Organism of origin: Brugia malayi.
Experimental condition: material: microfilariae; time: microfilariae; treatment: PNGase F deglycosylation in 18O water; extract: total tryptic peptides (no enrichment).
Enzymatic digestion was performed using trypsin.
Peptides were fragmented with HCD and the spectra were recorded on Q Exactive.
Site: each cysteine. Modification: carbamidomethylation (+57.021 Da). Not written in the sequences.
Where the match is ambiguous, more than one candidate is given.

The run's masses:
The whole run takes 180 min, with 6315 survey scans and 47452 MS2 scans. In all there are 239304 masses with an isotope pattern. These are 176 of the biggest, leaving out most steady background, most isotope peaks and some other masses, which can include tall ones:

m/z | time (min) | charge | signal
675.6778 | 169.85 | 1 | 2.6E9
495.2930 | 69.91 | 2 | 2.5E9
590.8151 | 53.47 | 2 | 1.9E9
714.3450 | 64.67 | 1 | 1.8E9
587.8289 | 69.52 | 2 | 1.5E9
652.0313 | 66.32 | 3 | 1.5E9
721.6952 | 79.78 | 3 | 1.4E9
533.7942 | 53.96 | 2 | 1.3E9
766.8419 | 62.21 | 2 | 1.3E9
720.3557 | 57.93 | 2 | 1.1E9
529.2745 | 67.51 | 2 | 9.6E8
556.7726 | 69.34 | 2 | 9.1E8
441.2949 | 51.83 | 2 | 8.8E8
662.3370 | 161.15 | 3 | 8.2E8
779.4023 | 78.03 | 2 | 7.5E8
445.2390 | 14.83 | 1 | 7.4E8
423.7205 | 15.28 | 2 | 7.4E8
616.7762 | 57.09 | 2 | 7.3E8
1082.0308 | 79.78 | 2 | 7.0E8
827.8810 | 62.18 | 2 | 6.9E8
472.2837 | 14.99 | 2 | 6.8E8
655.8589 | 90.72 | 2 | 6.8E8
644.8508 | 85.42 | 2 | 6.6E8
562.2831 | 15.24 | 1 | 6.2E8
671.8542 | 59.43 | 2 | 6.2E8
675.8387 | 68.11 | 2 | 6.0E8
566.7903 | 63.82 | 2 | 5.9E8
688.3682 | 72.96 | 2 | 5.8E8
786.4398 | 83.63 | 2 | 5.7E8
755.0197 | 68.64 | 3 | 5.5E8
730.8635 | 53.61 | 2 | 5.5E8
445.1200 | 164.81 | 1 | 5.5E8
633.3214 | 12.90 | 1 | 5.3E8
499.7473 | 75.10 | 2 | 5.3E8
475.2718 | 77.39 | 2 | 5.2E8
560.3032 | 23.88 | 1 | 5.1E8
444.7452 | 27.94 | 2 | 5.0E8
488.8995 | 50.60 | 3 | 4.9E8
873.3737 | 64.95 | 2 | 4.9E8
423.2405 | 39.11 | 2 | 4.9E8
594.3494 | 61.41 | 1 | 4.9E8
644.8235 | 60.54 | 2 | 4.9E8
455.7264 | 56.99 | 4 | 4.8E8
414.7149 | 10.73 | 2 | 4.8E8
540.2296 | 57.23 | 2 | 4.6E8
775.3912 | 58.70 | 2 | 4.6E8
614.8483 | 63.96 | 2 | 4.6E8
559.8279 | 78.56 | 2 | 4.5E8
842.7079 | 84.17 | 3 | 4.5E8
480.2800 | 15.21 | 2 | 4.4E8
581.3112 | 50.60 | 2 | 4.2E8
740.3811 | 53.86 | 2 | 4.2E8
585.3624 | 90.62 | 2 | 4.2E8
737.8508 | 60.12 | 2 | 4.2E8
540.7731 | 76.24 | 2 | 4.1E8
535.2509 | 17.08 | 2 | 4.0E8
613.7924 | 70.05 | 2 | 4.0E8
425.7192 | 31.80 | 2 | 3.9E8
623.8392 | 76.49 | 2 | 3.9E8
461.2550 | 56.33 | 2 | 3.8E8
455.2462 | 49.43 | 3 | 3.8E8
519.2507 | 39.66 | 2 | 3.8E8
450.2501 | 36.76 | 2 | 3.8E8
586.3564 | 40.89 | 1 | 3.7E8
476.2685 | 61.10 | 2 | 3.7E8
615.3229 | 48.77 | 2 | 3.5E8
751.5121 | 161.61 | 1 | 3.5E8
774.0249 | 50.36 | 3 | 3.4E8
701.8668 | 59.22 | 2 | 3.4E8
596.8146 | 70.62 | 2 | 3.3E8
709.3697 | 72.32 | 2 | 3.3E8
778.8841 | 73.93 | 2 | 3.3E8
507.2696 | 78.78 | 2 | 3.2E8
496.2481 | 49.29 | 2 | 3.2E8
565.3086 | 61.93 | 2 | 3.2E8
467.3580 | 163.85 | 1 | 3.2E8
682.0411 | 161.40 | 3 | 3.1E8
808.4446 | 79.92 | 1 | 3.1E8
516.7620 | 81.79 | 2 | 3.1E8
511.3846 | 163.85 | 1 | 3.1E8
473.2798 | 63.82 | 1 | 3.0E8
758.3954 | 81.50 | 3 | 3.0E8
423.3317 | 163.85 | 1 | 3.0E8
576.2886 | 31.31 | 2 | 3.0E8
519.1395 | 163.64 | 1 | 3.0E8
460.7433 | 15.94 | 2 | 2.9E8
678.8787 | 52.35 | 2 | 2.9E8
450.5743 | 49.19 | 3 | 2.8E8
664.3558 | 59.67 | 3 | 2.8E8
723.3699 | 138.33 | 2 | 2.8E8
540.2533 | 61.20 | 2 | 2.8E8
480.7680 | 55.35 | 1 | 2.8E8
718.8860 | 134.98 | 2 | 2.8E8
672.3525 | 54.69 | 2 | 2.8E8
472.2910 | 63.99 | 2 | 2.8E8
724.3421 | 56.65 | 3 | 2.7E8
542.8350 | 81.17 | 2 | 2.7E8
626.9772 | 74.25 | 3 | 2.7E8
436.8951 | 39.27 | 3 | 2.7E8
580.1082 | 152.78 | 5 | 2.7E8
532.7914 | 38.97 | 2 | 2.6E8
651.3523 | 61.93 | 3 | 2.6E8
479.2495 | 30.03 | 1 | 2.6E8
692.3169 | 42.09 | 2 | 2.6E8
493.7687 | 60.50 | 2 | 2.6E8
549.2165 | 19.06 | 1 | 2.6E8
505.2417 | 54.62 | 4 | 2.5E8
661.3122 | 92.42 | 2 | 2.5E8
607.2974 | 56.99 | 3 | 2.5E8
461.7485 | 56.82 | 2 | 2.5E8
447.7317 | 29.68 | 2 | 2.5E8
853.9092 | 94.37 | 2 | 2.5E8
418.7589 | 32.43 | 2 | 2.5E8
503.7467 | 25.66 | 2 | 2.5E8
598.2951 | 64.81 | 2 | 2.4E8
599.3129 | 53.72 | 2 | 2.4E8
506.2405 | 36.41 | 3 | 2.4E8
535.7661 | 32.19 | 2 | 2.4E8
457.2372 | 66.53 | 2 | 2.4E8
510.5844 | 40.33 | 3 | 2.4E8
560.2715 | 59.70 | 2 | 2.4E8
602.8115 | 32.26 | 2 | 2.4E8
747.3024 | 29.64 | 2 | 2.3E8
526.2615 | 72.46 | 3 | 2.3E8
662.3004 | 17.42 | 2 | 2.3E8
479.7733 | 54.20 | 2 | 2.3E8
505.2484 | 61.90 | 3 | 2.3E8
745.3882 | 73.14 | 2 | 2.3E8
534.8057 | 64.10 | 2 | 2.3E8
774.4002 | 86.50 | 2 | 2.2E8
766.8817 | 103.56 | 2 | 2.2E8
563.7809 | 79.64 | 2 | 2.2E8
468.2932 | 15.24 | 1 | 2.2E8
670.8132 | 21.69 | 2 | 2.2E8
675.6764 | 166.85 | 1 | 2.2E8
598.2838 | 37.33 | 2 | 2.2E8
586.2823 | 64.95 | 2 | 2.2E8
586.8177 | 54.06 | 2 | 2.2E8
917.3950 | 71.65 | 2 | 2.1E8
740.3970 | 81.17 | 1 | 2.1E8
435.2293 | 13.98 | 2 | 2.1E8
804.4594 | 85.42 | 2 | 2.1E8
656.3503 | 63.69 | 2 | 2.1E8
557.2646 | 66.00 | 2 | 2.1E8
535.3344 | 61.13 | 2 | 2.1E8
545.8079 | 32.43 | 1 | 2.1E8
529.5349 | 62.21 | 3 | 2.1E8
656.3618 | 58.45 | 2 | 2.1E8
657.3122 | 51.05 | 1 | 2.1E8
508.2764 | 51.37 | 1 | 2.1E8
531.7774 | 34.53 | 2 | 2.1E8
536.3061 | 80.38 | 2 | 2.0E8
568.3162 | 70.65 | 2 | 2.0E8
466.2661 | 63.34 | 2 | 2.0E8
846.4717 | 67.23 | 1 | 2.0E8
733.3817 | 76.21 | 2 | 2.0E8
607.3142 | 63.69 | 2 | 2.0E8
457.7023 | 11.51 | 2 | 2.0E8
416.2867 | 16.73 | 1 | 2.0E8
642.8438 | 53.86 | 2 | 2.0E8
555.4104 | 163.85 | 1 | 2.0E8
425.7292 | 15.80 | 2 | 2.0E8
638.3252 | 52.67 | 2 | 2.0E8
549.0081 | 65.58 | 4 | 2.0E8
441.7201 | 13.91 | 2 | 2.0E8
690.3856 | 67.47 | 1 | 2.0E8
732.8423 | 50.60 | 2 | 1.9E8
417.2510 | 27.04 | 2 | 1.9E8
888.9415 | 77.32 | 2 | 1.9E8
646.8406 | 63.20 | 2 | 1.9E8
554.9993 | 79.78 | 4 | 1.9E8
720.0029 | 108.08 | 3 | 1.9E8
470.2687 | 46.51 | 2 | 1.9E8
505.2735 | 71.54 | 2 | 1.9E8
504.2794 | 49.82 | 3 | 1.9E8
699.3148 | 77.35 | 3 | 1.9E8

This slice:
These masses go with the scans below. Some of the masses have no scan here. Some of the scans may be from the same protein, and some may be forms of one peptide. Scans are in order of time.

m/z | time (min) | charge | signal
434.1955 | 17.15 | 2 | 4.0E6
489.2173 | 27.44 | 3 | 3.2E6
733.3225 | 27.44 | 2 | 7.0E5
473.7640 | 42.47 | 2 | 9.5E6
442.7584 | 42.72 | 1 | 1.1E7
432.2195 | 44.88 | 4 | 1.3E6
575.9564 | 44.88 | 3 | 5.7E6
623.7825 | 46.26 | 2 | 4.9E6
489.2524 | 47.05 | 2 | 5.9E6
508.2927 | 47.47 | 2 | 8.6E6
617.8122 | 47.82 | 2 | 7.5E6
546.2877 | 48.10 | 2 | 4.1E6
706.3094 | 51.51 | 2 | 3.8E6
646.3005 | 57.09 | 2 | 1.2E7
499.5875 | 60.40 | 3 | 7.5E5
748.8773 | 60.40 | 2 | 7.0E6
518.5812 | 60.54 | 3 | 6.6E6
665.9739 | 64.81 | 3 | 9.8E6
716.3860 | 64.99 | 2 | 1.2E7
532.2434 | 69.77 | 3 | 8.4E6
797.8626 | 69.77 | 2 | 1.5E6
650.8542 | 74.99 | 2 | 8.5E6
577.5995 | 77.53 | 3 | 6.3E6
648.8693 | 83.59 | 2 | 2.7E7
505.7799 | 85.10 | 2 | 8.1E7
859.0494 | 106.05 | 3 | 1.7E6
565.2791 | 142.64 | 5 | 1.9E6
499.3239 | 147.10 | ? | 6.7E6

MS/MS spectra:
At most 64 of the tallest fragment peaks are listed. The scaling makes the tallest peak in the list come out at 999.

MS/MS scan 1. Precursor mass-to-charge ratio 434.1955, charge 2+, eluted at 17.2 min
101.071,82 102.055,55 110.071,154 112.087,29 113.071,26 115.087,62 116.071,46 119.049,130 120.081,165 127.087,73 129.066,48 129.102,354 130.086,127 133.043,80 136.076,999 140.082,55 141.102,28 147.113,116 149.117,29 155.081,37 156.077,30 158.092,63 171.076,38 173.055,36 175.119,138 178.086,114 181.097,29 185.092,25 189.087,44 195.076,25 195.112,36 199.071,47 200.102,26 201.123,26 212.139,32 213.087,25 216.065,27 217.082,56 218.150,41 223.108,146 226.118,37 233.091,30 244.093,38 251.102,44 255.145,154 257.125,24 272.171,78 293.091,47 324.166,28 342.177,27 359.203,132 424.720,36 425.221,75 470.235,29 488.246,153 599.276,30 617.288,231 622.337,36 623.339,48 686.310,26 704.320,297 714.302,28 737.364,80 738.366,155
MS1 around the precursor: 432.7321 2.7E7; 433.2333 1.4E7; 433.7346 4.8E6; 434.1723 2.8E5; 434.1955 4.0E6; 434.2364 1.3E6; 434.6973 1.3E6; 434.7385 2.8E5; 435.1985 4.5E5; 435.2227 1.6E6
Proposed peptide: YSEESPR (prob. 0.99)
Protein: FXNA-like protease (Bm1828, A0A0H5SIY5)
Annotated peaks: 136.076 is Y immonium, 704.320 is y6, 617.288 is y5, 255.145 is y2-17, 488.246 is y4, 223.108 is a2, 175.119 is y1, 359.203 is y3, 272.171 is y2, 158.092 is y1-17, 217.082 is SE internal, 102.055 is E immonium, 199.071 is SE-18 internal, 189.087 is SE-28 internal, 251.102 is b2, 599.276 is y5-18, 233.091 is b2-18, 470.235 is y4-18, 112.087 is R-17 immonium, 342.177 is y3-17, 686.310 is y6-18, 185.092 is SP internal

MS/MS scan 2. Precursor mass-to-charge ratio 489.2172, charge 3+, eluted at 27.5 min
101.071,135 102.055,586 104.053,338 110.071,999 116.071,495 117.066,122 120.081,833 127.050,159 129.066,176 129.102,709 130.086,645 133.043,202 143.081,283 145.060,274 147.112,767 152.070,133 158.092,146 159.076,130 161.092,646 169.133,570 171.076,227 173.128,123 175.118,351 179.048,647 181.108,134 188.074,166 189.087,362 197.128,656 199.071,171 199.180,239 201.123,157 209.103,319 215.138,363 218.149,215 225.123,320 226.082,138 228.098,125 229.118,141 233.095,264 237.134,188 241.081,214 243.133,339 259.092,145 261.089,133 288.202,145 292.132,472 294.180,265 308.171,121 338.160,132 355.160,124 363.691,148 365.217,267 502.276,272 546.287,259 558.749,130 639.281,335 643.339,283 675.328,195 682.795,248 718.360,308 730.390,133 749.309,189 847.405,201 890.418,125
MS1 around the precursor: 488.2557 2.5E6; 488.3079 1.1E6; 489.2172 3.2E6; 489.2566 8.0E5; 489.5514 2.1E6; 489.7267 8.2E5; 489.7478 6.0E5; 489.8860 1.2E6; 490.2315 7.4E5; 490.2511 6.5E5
Proposed peptide: TSGSENCEVHAFK (prob. 0.99)
Protein: FXNA-like protease (Bm1828, A0A0H5SIY5)
Annotated peaks: 110.071 is H immonium, 120.081 is F immonium, 147.112 is y1, 129.102 is y1-18, 161.092 is a2, 130.086 is y1-17, 102.055 is E immonium, 189.087 is b2, 639.281 is y11^2, 502.276 is y4, 365.217 is y3, 294.180 is y2, 682.795 is y12^2, 171.076 is b2-18, 133.043 is C(cam) immonium, 730.390 is y6, 228.098 is b3-18, 890.418 is y7, 308.171 is VHA internal

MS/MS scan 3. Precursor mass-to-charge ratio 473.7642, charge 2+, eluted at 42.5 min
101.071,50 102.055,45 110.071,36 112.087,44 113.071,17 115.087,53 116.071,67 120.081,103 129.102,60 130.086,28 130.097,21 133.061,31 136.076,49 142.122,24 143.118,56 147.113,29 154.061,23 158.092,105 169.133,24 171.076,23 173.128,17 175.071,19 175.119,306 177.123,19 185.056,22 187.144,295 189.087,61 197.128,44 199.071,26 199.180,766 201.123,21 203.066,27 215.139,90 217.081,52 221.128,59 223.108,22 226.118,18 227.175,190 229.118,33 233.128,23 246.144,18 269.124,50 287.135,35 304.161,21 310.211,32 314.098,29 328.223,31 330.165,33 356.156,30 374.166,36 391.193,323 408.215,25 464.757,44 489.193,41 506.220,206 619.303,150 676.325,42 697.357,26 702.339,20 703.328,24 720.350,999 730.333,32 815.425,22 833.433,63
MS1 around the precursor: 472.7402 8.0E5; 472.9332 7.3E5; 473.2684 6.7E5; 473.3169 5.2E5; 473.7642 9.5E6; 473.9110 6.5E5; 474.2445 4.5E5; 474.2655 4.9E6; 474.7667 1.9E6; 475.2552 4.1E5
Proposed peptide: LITLDSER (prob. 0.99)
Protein: FXNA-like protease (Bm1828, A0A0H5SIY5)
Annotated peaks: 720.350 is y6, 199.180 is a2, 391.193 is y3, 175.119 is y1, 187.144 is IT-28 internal, 506.220 is y4, 227.175 is b2, 619.303 is y5, 158.092 is y1-17, 215.139 is IT internal, 833.433 is y7, 189.087 is SE-28 internal, 217.081 is SE internal, 102.055 is E immonium, 197.128 is IT-18 internal, 112.087 is R-17 immonium, 464.757 is precursor-18^2, 489.193 is y4-17, 374.166 is y3-17, 287.135 is y2-17, 330.165 is TLD internal, 229.118 is LD internal, 310.211 is b3-18, 328.223 is b3, 203.066 is DS internal, 199.071 is SE-18 internal, 408.215 is y7-18^2, 703.328 is y6-17, 185.056 is DS-18 internal, 815.425 is y7-18, 201.123 is LD-28 internal, 304.161 is y2, 702.339 is y6-18, 175.071 is DS-28 internal

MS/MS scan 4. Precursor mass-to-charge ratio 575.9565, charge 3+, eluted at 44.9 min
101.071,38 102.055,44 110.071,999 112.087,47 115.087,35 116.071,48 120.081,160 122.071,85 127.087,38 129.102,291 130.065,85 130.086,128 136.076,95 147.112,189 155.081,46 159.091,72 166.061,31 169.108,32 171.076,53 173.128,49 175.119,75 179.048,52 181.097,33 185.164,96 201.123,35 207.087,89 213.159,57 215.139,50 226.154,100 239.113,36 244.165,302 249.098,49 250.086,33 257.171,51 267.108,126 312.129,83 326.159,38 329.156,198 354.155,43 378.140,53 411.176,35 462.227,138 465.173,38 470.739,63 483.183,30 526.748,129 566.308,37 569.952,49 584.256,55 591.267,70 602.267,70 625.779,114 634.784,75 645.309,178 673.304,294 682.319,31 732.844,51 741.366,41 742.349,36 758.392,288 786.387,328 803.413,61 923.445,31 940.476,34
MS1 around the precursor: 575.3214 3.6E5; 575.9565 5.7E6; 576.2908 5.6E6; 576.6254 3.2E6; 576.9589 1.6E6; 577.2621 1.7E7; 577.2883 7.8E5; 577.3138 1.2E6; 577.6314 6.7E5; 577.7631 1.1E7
Proposed peptide: RGDWSAIHEESITPK (prob. 0.99)
Protein: Signal peptidase complex subunit 3 (bma-spcs-3, A0A0K0J036)
Annotated peaks: 110.071 is H immonium, 786.387 is b7, 244.165 is y2, 673.304 is b6, 129.102 is y1-18, 758.392 is a7, 329.156 is b3, 147.112 is y1, 645.309 is a6, 462.227 is b8^2, 526.748 is b9^2, 130.086 is y1-17, 267.108 is HE internal, 625.779 is b11-18^2, 226.154 is y2-18, 312.129 is b3-17, 634.784 is b11^2, 159.091 is W immonium, 602.267 is b5, 591.267 is b10^2, 470.739 is y8^2, 803.413 is y7, 584.256 is b5-18, 732.844 is b13-18^2, 215.139 is IT internal, 173.128 is SI-28 internal, 569.952 is precursor-18^3, 249.098 is HE-18 internal, 112.087 is R-17 immonium, 102.055 is E immonium, 239.113 is HE-28 internal, 201.123 is SI internal, 940.476 is y8, 682.319 is b12-18^2, 923.445 is b8, 483.183 is HEES internal

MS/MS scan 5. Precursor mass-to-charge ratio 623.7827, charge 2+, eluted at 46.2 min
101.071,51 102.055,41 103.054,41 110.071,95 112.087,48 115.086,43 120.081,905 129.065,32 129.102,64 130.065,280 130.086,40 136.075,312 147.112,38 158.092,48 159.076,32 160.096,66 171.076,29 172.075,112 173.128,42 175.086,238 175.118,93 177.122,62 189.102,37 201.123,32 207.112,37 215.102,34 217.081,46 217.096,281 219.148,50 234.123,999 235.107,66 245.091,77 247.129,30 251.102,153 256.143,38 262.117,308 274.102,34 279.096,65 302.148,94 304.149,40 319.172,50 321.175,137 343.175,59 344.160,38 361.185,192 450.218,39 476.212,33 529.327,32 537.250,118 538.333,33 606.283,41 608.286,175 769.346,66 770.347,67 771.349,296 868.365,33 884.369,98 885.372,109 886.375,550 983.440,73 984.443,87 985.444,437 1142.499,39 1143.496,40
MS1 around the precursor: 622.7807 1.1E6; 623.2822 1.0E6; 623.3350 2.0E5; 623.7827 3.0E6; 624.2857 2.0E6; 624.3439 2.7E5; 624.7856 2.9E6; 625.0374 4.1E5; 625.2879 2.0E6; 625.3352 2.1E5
Proposed peptide: NFVDYASEGSR isolated at M+2 (prob. 0.99)
Protein: Signal peptidase complex subunit 3 (bma-spcs-3, A0A0K0J036)
Annotated peaks: 234.123 is a2, 120.081 is F immonium, 886.375 is y8 13C2, 985.444 is y9 13C2, 136.075 is Y immonium, 262.117 is b2, 771.349 is y7 13C2, 361.185 is b3, 251.102 is DY-28 internal, 885.372 is y8 13C, 884.369 is y8, 302.148 is y3-17, 175.118 is y1, 984.443 is y9 13C, 245.091 is b2-17, 983.440 is y9, 770.347 is y7 13C, 769.346 is y7, 235.107 is YA internal, 279.096 is DY internal, 343.175 is b3-18, 319.172 is y3, 158.092 is y1-17, 112.087 is R-17 immonium, 217.081 is SE internal, 102.055 is E immonium, 606.283 is y6, 344.160 is b3-17, 207.112 is YA-28 internal, 215.102 is VD internal, 274.102 is SEG internal, 476.212 is b4, 159.076 is AS internal

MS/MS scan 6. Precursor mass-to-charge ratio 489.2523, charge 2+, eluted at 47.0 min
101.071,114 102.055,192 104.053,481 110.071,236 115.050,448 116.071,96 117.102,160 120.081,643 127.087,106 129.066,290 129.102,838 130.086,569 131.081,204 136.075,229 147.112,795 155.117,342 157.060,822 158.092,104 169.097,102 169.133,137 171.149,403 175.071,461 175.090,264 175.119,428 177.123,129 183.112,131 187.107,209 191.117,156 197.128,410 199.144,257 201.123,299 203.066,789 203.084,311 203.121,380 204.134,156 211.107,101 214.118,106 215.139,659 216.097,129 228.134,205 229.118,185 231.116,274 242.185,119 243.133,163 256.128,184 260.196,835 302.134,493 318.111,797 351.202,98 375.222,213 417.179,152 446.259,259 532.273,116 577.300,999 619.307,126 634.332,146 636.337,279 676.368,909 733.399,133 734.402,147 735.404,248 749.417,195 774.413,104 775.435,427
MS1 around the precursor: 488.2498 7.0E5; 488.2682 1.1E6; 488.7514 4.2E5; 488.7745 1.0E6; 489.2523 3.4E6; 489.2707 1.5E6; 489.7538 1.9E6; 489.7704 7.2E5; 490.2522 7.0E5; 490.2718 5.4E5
Proposed peptide: SDVVMADLK (prob. 0.99)
Protein: Signal peptidase complex subunit 3 (bma-spcs-3, A0A0K0J036)
Annotated peaks: 577.300 is y5, 676.368 is y6, 129.102 is y1-18, 260.196 is y2, 318.111 is MAD internal, 147.112 is y1, 203.066 is b2, 130.086 is y1-17, 302.134 is b3, 104.053 is M immonium, 175.071 is a2, 775.435 is y7, 446.259 is y4, 375.222 is y3, 417.179 is VMAD internal, 242.185 is y2-18

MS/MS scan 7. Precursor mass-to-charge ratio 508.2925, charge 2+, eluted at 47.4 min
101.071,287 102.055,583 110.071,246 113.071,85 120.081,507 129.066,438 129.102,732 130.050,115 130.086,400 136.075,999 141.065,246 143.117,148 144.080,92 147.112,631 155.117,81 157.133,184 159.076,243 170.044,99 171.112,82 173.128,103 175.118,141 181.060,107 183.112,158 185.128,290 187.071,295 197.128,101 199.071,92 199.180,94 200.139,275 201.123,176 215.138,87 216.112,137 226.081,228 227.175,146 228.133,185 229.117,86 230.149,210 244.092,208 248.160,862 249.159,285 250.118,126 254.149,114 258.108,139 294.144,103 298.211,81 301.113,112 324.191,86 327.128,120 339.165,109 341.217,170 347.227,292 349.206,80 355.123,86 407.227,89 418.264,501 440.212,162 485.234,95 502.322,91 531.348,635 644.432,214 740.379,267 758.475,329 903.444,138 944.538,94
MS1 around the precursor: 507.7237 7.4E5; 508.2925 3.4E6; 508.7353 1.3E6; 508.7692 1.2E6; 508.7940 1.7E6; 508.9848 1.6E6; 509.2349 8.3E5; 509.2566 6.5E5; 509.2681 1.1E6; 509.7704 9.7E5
Proposed peptide: AGENLLAVTK (prob. 0.99)
Protein: FXNA-like protease (Bm1828, A0A0H5SIY5)
Annotated peaks: 248.160 is y2, 129.102 is y1-18, 531.348 is y5, 147.112 is y1, 102.055 is E immonium, 418.264 is y4, 129.066 is b2, 130.086 is y1-17, 758.475 is y7, 347.227 is y3, 101.071 is a2, 644.432 is y6, 230.149 is y2-18, 341.217 is NLL internal, 258.108 is b3, 301.113 is GEN internal, 485.234 is b5, 944.538 is y9, 355.123 is b4-17, 298.211 is LLA internal

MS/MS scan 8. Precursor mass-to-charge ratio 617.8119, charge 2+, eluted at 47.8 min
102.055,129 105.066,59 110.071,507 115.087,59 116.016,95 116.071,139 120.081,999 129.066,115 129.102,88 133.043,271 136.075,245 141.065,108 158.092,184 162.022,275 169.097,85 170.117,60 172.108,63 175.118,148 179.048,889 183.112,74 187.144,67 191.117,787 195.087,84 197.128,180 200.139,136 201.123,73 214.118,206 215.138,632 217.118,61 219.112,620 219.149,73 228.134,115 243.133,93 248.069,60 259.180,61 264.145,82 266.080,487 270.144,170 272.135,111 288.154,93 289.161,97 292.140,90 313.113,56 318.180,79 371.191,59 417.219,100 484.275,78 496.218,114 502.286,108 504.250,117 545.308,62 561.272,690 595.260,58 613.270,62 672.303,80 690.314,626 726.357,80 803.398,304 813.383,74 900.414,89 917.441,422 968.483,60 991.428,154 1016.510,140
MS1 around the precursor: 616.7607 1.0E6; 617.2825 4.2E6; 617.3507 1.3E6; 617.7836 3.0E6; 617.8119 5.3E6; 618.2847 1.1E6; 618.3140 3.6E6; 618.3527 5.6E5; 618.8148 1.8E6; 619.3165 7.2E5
Proposed peptide: AFVNLEGSGAGGR (prob. 0.99)
Protein: FXNA-like protease (Bm1828, A0A0H5SIY5)
Annotated peaks: 120.081 is F immonium, 191.117 is a2, 561.272 is y7, 215.138 is LE-28 internal, 690.314 is y8, 219.112 is b2, 917.441 is y10, 803.398 is y9, 214.118 is VN internal, 158.092 is y1-17, 175.118 is y1, 1016.510 is y11, 200.139 is NL-28 internal, 102.055 is E immonium, 504.250 is y6, 129.066 is GA internal, 228.134 is NL internal, 272.135 is y3-17, 417.219 is y5, 289.161 is y3, 243.133 is LE internal, 900.414 is y10-17, 672.303 is y8-18, 318.180 is b3, 545.308 is b5

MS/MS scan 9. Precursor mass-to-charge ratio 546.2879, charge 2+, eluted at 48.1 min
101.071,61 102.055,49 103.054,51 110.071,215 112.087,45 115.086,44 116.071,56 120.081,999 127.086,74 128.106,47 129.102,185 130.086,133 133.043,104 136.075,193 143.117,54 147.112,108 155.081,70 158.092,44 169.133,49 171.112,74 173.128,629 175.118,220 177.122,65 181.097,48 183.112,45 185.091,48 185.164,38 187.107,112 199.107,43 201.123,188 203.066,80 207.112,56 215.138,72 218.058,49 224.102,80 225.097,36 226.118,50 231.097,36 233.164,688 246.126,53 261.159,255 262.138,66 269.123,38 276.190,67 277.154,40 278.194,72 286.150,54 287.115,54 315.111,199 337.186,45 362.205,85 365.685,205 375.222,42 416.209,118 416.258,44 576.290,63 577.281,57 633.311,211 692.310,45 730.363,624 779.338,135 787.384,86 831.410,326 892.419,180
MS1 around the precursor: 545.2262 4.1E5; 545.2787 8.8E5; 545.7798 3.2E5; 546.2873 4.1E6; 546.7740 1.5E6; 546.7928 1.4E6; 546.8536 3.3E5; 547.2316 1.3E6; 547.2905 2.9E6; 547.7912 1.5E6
Proposed peptide: FITPGCIQR (prob. 0.99)
Protein: FXNA-like protease (Bm1828, A0A0H5SIY5)
Annotated peaks: 120.081 is F immonium, 233.164 is a2, 730.363 is y6, 831.410 is y7, 261.159 is b2, 175.118 is y1, 633.311 is y5, 365.685 is y6^2, 315.111 is PGC internal, 416.209 is y7^2, 133.043 is C(cam) immonium, 362.205 is b3, 127.086 is PG-28 internal, 171.112 is TP-28 internal, 215.138 is IT internal, 155.081 is PG internal, 576.290 is y4, 101.071 is Q immonium, 286.150 is y2-17, 218.058 is GC internal, 181.097 is TP-18 internal, 112.087 is R-17 immonium, 416.258 is y3, 158.092 is y1-17, 199.107 is TP internal

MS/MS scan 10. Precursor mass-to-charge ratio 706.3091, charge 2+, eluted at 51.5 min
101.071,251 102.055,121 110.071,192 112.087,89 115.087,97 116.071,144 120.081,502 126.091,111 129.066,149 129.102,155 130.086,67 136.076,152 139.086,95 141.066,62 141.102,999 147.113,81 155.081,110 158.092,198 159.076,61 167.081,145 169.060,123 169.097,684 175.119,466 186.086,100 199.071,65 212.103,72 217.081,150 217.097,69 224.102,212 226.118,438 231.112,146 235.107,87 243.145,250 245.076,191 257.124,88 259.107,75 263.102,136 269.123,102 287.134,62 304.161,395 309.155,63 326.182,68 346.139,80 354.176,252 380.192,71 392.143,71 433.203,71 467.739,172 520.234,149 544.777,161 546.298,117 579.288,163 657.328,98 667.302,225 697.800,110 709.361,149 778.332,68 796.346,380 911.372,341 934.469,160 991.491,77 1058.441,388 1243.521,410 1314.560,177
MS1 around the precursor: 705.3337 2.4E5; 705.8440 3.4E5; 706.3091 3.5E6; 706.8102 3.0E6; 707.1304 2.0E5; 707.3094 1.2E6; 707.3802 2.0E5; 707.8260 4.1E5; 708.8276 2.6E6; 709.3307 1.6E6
Proposed peptide: PAGQFDEFSEER (prob. 0.99)
Protein: FXNA-like protease (Bm1828, A0A0H5SIY5)
Annotated peaks: 141.102 is a2, 169.097 is b2, 120.081 is F immonium, 175.119 is y1, 226.118 is b3, 1243.521 is y10, 304.161 is y2, 1058.441 is y8, 796.346 is y6, 911.372 is y7, 354.176 is b4, 101.071 is Q immonium, 667.302 is y5, 158.092 is y1-17, 245.076 is DE internal, 1314.560 is y11, 217.081 is SE internal, 520.234 is y4, 129.066 is AG internal, 263.102 is FD internal, 102.055 is E immonium, 697.800 is precursor-17^2, 186.086 is GQ internal, 112.087 is R-17 immonium, 257.124 is AGQ internal, 235.107 is FS internal, 392.143 is FDE internal, 433.203 is y3, 217.097 is FS-18 internal, 326.182 is a4, 778.332 is y6-18, 199.071 is SE-18 internal, 287.134 is y2-17

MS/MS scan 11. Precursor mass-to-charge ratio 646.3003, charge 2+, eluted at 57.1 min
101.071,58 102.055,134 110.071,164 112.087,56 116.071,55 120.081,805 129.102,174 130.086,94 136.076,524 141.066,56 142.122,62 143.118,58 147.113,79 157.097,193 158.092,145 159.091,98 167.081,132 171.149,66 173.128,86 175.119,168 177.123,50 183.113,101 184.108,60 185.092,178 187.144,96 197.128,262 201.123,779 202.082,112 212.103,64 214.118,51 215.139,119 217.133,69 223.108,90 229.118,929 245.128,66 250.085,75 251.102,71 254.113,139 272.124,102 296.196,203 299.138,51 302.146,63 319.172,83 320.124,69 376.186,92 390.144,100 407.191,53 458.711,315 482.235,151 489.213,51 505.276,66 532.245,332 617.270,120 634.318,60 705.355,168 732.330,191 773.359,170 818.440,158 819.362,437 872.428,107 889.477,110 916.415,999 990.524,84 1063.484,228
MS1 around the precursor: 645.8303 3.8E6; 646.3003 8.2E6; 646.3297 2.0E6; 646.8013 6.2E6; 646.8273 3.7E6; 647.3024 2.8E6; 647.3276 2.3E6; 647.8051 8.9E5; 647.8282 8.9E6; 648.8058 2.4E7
Proposed peptide: VEFPSSYYSGR (prob. 0.99)
Protein: Signal peptidase complex subunit 3 (bma-spcs-3, A0A0K0J036)
Annotated peaks: 916.415 is y8, 229.118 is b2, 120.081 is F immonium, 201.123 is a2, 136.076 is Y immonium, 819.362 is y7, 532.245 is y9^2, 458.711 is y8^2, 1063.484 is y9, 157.097 is PS-28 internal, 732.330 is y6, 185.092 is PS internal, 175.119 is y1, 482.235 is y4, 158.092 is y1-17, 254.113 is PSS-18 internal, 102.055 is E immonium, 167.081 is PS-18 internal, 272.124 is PSS internal, 376.186 is b3, 223.108 is SY-28 internal, 319.172 is y3, 251.102 is SY internal, 217.133 is FP-28 internal, 245.128 is FP internal, 302.146 is y3-17, 112.087 is R-17 immonium

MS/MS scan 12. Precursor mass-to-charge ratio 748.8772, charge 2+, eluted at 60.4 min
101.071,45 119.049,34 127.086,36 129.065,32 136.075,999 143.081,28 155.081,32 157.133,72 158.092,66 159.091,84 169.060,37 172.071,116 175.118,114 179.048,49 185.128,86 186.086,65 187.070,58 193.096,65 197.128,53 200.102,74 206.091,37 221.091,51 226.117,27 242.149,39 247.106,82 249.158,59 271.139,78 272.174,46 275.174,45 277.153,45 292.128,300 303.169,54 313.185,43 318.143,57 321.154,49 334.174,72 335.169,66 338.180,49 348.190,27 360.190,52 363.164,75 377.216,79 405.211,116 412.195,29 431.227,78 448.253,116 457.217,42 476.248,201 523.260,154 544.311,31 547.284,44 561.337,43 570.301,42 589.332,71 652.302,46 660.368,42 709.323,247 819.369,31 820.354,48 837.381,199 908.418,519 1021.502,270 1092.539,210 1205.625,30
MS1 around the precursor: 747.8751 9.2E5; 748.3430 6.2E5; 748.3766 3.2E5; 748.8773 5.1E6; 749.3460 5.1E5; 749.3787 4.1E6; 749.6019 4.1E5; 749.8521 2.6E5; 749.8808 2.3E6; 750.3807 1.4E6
Proposed peptide: AGYLAIAQGEGQYR (prob. 0.99)
Protein: Signal peptidase complex subunit 3 (bma-spcs-3, A0A0K0J036)
Annotated peaks: 136.075 is Y immonium, 908.418 is y8, 292.128 is b3, 1021.502 is y9, 709.323 is y6, 1092.539 is y10, 476.248 is b5, 837.381 is y7, 523.260 is y4, 448.253 is a5, 405.211 is b4, 175.118 is y1, 185.128 is LA internal, 377.216 is a4, 200.102 is AQ internal, 157.133 is LA-28 internal, 334.174 is GYL internal, 589.332 is b6, 158.092 is y1-17, 186.086 is QG internal, 193.096 is GY-28 internal, 249.158 is YL-28 internal, 187.070 is GE internal, 221.091 is GY internal, 338.180 is y2, 321.154 is y2-17, 820.354 is y7-17, 652.302 is y5, 101.071 is a2, 277.153 is YL internal, 313.185 is IAQ internal, 561.337 is a6, 660.368 is b7, 169.060 is GE-18 internal, 129.065 is b2, 819.369 is y7-18, 1205.625 is y11, 348.190 is YLA internal

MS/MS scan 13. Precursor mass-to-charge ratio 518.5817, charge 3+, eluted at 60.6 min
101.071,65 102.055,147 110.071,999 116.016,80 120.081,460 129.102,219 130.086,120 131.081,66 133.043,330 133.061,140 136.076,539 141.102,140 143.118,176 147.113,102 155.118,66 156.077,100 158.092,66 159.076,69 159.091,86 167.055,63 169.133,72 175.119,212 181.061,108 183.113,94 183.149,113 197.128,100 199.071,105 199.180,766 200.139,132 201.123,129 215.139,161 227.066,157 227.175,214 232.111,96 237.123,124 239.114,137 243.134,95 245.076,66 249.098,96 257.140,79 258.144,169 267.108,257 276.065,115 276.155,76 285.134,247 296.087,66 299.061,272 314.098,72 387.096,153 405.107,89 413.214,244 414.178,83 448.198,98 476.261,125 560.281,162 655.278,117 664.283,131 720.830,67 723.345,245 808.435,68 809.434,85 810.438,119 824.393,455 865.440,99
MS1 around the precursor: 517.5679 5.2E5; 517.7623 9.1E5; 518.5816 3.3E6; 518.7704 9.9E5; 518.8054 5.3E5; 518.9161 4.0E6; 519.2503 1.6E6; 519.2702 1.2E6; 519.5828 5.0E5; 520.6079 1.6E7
Proposed peptide: LLEDCVTYFHEK (prob. 0.99)
Protein: Bm12994 (Bm12994, A0A0I9NC26)
Annotated peaks: 110.071 is H immonium, 199.180 is a2, 136.076 is Y immonium, 120.081 is F immonium, 824.393 is y6, 133.043 is C(cam) immonium, 267.108 is HE internal, 285.134 is FH internal, 723.345 is y5, 413.214 is y3, 129.102 is y1-18, 227.175 is b2, 258.144 is y2-18, 560.281 is y4, 215.139 is LE-28 internal, 227.066 is ED-18 internal, 387.096 is EDC-18 internal, 102.055 is E immonium, 239.114 is HE-28 internal, 664.283 is y10^2, 201.123 is VT internal, 130.086 is y1-17, 655.278 is y10-18^2, 276.065 is DC internal, 147.113 is y1, 448.198 is YFH internal, 249.098 is HE-18 internal, 243.134 is LE internal, 183.113 is VT-18 internal, 405.107 is EDC internal, 414.178 is FHE internal, 257.140 is FH-28 internal, 276.155 is y2, 720.830 is y11^2, 245.076 is ED internal

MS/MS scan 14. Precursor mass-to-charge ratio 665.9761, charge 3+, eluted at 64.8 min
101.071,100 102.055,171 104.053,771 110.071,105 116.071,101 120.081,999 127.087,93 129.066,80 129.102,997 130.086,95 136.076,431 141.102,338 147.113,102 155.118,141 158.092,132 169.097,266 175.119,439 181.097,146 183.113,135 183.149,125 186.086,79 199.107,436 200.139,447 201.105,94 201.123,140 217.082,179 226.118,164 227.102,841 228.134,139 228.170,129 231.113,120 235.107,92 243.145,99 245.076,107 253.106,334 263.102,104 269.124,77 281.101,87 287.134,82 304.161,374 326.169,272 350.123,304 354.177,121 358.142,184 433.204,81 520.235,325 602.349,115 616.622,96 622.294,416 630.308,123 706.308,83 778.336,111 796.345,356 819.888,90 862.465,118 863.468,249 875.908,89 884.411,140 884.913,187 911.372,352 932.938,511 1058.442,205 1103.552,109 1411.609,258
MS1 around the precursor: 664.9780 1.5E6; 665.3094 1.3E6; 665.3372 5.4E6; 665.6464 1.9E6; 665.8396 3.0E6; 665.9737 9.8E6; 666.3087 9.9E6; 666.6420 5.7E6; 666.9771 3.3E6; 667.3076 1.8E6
Relative to scan 10, the neutral mass is about 584.30 Da heavier. The peaks in common include that scan's y1, y2, y3, y4, y6, y7 and y8.
Proposed peptide: MPEVKPAGQFDEFSEER (prob. 0.99)
Protein: FXNA-like protease (Bm1828, A0A0H5SIY5)
Annotated peaks: 120.081 is F immonium, 104.053 is M immonium, 932.938 is y16^2, 175.119 is y1, 622.294 is y16^3, 304.161 is y2, 796.345 is y6, 911.372 is y7, 520.235 is y4, 326.169 is PEV internal, 1411.609 is y12, 1058.442 is y8, 884.913 is y15^2 13C, 358.142 is b3, 102.055 is E immonium, 226.118 is PAG internal, 884.411 is y15^2, 158.092 is y1-17, 354.177 is PAGQ internal, 778.336 is y6-18, 101.071 is Q immonium, 201.105 is a2, 819.888 is y14^2, 706.308 is y12^2, 287.134 is y2-17, 433.204 is y3

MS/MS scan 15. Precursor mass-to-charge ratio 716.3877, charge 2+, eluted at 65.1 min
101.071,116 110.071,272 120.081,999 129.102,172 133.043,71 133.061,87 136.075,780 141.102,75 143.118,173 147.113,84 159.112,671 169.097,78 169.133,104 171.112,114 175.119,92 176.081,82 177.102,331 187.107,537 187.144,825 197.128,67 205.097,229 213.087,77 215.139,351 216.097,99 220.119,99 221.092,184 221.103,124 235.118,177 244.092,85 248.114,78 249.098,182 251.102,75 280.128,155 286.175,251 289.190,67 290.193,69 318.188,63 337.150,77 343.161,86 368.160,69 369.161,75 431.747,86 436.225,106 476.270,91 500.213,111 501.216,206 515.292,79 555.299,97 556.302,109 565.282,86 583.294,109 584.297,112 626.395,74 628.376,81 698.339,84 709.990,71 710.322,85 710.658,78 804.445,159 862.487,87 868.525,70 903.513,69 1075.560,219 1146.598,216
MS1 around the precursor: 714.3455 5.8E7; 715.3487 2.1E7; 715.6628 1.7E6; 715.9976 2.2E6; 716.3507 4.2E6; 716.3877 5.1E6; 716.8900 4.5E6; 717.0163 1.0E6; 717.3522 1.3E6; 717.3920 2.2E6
Proposed peptide: SVVAGDVTNIDTLK (prob. 0.99)
Protein: Bm12994 (Bm12994, A0A0I9NC26)
Annotated peaks: 159.112 is a2, 187.107 is b2, 286.175 is b3, 1075.560 is y10, 1146.598 is y11, 129.102 is y1-18, 804.445 is y7, 476.270 is y4, 343.161 is NID internal, 244.092 is AGD internal, 147.113 is y1, 169.097 is b2-18, 903.513 is y8

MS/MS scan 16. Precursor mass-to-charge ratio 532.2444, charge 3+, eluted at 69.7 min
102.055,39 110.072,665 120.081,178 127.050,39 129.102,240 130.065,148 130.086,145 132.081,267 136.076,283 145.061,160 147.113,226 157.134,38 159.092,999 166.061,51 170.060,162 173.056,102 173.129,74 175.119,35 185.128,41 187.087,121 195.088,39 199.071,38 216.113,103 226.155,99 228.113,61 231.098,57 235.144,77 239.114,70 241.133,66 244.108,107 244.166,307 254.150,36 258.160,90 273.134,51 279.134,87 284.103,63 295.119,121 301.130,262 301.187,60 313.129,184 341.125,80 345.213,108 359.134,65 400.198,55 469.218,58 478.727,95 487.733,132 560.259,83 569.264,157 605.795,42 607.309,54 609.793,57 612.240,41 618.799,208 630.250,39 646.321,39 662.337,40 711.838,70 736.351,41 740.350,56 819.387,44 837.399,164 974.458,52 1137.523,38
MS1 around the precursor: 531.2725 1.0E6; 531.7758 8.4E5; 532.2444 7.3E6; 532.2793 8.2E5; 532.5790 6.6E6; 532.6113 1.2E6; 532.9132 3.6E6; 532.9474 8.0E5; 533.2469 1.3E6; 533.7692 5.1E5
Proposed peptide: N[+0.9840]GWVYHTEFDTPK (prob. 0.90)
Protein: FXNA-like protease (Bm1828, A0A0H5SIY5)
Annotated peaks: 159.092 is W immonium, 110.072 is H immonium, 244.166 is y2, 136.076 is Y immonium, 301.130 is YH internal, 129.102 is y1-18, 147.113 is y1, 618.799 is y10^2, 120.081 is F immonium, 837.399 is y7, 145.061 is a2, 569.264 is y9^2, 130.086 is y1-17, 487.733 is y8^2, 345.213 is y3, 244.108 is GW internal, 216.113 is GW-28 internal, 173.056 is b2, 226.155 is y2-18, 478.727 is y8-18^2, 560.259 is y9-18^2, 341.125 is b3-18, 239.114 is HT internal, 711.838 is y11^2, 359.134 is b3, 609.793 is y10-18^2, 231.098 is TE internal, 740.350 is y12^2, 400.198 is VYH internal, 607.309 is y5, 974.458 is y8, 273.134 is YH-28 internal, 819.387 is y7-18, 736.351 is y6, 102.055 is E immonium, 1137.523 is y9

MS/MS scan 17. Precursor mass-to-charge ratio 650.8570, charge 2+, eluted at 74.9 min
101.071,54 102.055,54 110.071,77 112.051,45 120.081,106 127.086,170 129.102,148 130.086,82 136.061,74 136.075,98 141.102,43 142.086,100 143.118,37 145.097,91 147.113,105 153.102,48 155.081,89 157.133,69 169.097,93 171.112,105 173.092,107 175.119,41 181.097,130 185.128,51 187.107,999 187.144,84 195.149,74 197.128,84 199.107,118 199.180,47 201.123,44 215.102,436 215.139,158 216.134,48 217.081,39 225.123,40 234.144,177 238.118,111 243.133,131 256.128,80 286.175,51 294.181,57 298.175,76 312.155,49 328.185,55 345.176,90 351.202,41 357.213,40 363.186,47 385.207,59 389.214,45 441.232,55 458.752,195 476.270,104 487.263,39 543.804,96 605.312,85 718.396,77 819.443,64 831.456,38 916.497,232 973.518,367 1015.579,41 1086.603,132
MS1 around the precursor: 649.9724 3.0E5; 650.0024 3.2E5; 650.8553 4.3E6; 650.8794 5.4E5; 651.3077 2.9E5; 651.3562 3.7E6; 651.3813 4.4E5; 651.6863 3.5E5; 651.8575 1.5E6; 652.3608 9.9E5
Proposed peptide: DVLGPTLELESK (prob. 0.90)
Protein: Bm12994 (Bm12994, A0A0I9NC26)
Annotated peaks: 187.107 is a2, 215.102 is b2, 973.518 is y9, 916.497 is y8, 458.752 is y8^2, 234.144 is y2, 127.086 is GP-28 internal, 215.139 is TL internal, 129.102 is y1-18, 1086.603 is y10, 243.133 is LE internal, 181.097 is PT-18 internal, 199.107 is PT internal, 238.118 is GPT-18 internal, 171.112 is LG internal, 147.113 is y1, 476.270 is y4, 543.804 is y10^2, 345.176 is y3-18, 155.081 is GP internal, 605.312 is y5, 197.128 is TL-18 internal, 187.144 is TL-28 internal, 130.086 is y1-17, 256.128 is GPT internal, 718.396 is y6, 819.443 is y7, 385.207 is b4, 441.232 is PTLE internal, 328.185 is b3, 102.055 is E immonium, 216.134 is y2-18, 363.186 is y3, 225.123 is LE-18 internal, 357.213 is a4, 217.081 is ES internal, 487.263 is y9^2, 143.118 is LG-28 internal

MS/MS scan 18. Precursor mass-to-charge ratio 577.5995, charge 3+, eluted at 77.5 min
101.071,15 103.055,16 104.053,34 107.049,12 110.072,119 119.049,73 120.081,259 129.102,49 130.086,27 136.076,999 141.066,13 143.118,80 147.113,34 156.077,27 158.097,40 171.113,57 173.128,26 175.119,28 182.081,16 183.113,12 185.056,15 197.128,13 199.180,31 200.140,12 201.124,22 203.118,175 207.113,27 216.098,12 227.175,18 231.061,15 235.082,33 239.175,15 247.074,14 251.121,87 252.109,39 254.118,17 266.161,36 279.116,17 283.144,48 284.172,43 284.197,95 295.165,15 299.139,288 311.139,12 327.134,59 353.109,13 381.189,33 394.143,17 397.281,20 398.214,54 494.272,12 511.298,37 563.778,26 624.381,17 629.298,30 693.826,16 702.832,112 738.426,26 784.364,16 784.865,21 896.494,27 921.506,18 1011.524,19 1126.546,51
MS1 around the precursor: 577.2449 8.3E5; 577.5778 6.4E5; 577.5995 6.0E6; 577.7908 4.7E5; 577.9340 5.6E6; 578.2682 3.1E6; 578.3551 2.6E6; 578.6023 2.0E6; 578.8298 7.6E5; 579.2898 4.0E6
Proposed peptide: YYFMDDGTNLLNHK (prob. 0.99)
Protein: Signal peptidase complex subunit 3 (bma-spcs-3, A0A0K0J036)
Annotated peaks: 136.076 is Y immonium, 299.139 is a2, 120.081 is F immonium, 110.072 is H immonium, 702.832 is y12^2, 251.121 is FM-28 internal, 327.134 is b2, 398.214 is y3, 1126.546 is y10, 129.102 is y1-18, 283.144 is YF-28 internal, 284.172 is y2, 252.109 is NH internal, 511.298 is y4, 266.161 is y2-18, 147.113 is y1, 104.053 is M immonium, 381.189 is y3-17, 199.180 is LL-28 internal, 629.298 is y11^2, 130.086 is y1-17, 896.494 is y8, 563.778 is y10^2, 738.426 is y6, 784.865 is y13^2 13C, 1011.524 is y9, 227.175 is LL internal, 279.116 is FM internal, 394.143 is FMD internal, 624.381 is y5, 784.364 is y13^2, 693.826 is y12-18^2, 231.061 is DD internal, 247.074 is MD internal, 311.139 is YF internal, 494.272 is y4-17, 216.098 is TN internal

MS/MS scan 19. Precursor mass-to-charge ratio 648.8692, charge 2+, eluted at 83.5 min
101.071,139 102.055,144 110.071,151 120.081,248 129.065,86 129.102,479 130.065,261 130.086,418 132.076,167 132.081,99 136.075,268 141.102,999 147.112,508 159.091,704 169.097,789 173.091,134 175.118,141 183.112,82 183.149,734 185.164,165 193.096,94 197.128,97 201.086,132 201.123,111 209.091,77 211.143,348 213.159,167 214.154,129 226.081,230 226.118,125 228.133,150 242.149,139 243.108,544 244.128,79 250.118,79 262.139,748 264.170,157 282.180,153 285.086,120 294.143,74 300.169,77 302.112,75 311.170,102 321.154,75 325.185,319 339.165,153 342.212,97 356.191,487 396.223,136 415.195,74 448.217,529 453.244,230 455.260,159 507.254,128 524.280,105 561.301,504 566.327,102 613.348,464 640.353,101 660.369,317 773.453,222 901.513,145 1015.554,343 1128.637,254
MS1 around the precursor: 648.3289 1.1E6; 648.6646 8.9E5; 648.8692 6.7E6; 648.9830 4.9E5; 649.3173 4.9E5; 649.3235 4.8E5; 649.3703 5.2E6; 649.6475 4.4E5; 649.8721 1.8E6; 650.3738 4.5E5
Proposed peptide: APLNQIVLWDK (prob. 0.99)
Protein: Signal peptidase complex subunit 3 (bma-spcs-3, A0A0K0J036)
Annotated peaks: 141.102 is a2, 169.097 is b2, 262.139 is y2, 183.149 is PL-28 internal, 159.091 is W immonium, 243.108 is NQ internal, 448.217 is y3, 147.112 is y1, 561.301 is y4, 356.191 is LNQ internal, 129.102 is y1-18, 613.348 is y10^2, 130.086 is y1-17, 211.143 is PL internal, 1015.554 is y8, 325.185 is PLN internal, 660.369 is y5, 1128.637 is y9, 453.244 is PLNQ internal, 773.453 is y6, 213.159 is IV internal, 185.164 is IV-28 internal, 455.260 is NQIV internal, 264.170 is b3-18, 282.180 is b3, 228.133 is LN internal, 901.513 is y7, 101.071 is Q immonium, 242.149 is QI internal, 396.223 is b4, 214.154 is QI-28 internal, 507.254 is b5-17, 524.280 is b5, 566.327 is PLNQI internal, 640.353 is precursor-17^2, 244.128 is y2-18, 300.169 is LW internal, 302.112 is WD internal, 415.195 is LWD internal

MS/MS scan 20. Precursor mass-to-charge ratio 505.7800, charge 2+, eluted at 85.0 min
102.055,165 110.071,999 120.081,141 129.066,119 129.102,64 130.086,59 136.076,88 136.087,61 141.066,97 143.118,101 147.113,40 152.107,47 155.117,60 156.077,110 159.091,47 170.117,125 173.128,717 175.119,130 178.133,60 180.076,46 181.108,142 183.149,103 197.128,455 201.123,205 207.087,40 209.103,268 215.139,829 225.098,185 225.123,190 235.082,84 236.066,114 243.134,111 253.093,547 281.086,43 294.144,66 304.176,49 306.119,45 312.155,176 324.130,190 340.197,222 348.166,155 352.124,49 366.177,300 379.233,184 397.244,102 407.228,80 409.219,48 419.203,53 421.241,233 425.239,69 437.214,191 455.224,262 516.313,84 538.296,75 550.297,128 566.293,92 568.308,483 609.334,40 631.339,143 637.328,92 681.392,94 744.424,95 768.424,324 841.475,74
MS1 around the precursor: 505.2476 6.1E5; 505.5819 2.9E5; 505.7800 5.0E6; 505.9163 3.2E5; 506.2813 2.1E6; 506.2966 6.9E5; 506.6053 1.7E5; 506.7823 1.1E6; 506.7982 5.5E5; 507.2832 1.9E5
Proposed peptide: no confident match

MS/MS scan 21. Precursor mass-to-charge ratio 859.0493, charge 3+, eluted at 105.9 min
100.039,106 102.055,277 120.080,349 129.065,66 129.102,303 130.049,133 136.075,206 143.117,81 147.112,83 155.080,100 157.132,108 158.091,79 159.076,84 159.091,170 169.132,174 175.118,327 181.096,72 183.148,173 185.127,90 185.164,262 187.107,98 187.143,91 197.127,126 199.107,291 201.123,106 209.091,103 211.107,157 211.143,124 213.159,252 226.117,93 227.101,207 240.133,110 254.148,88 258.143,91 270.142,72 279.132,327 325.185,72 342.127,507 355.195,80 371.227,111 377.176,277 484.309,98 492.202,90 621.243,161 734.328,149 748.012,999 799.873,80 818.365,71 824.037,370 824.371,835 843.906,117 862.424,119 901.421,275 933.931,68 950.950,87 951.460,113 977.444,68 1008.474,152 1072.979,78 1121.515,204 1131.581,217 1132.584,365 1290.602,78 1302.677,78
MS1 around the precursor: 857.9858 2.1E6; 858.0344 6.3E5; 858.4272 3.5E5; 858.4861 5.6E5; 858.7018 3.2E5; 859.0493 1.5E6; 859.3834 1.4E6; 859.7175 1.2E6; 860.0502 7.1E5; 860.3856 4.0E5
Proposed peptide: unassigned

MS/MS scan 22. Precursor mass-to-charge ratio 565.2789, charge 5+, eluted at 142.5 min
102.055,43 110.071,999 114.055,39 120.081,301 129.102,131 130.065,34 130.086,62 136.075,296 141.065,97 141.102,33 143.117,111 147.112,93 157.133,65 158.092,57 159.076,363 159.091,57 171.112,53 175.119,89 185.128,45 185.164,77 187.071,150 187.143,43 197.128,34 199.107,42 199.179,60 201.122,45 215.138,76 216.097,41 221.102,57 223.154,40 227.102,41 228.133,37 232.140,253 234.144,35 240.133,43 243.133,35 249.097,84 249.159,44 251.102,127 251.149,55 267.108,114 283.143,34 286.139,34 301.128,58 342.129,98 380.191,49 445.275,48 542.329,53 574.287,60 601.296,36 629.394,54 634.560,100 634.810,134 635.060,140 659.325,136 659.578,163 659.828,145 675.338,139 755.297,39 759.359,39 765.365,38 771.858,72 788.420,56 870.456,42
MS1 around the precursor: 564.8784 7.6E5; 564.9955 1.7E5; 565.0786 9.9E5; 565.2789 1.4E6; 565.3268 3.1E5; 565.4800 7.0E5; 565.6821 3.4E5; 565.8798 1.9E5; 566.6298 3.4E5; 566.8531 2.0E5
Proposed peptide: not identified

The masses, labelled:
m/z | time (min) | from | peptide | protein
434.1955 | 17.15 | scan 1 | YSEESPR | FXNA-like protease (A0A0H5SIY5)
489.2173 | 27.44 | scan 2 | TSGSENCEVHAFK | FXNA-like protease (A0A0H5SIY5)
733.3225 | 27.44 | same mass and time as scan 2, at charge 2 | TSGSENCEVHAFK | FXNA-like protease (A0A0H5SIY5)
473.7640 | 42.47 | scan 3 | LITLDSER | FXNA-like protease (A0A0H5SIY5)
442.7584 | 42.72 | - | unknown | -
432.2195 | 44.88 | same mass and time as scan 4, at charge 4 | RGDWSAIHEESITPK | bma-spcs-3
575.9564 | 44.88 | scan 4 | RGDWSAIHEESITPK | bma-spcs-3
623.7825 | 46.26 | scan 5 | NFVDYASEGSR isolated at M+2 | bma-spcs-3
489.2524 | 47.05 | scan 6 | SDVVMADLK | bma-spcs-3
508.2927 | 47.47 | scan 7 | AGENLLAVTK | FXNA-like protease (A0A0H5SIY5)
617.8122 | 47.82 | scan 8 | AFVNLEGSGAGGR | FXNA-like protease (A0A0H5SIY5)
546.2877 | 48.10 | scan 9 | FITPGCIQR | FXNA-like protease (A0A0H5SIY5)
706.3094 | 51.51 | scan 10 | PAGQFDEFSEER | FXNA-like protease (A0A0H5SIY5)
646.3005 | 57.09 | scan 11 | VEFPSSYYSGR | bma-spcs-3
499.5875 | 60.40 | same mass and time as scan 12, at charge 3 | AGYLAIAQGEGQYR | bma-spcs-3
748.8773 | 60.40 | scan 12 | AGYLAIAQGEGQYR | bma-spcs-3
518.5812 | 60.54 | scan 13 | LLEDCVTYFHEK | Bm12994 (A0A0I9NC26)
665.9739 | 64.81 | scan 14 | MPEVKPAGQFDEFSEER | FXNA-like protease (A0A0H5SIY5)
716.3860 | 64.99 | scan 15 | SVVAGDVTNIDTLK | Bm12994 (A0A0I9NC26)
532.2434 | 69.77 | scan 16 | N[+0.9840]GWVYHTEFDTPK | FXNA-like protease (A0A0H5SIY5)
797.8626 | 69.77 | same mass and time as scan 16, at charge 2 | N[+0.9840]GWVYHTEFDTPK | FXNA-like protease (A0A0H5SIY5)
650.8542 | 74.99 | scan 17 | DVLGPTLELESK | Bm12994 (A0A0I9NC26)
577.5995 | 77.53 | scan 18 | YYFMDDGTNLLNHK | bma-spcs-3
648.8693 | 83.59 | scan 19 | APLNQIVLWDK | bma-spcs-3
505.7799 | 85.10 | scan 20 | unknown | -
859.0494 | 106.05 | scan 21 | unknown | -
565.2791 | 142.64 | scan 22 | unknown | -
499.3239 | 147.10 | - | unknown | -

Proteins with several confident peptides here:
- Scans 1, 2, 3, 7, 8, 9, 10, 14 and 16: 9 peptides of FXNA-like protease (Bm1828, A0A0H5SIY5). These scans cover residues 66-82, 97-109, 246-258, 322-353, 647-653 and 657-664 of its 902 residues.
- Scans 4, 5, 6, 11, 12, 18 and 19: 7 peptides of Signal peptidase complex subunit 3 (bma-spcs-3, A0A0K0J036). These scans cover residues 50-69, 98-108, 112-140 and 154-178 of its 179 residues.
- Scans 13, 15 and 17: 3 peptides of Bm12994 (Bm12994, A0A0I9NC26). These scans cover residues 374-385, 630-643 and 702-713 of its 719 residues.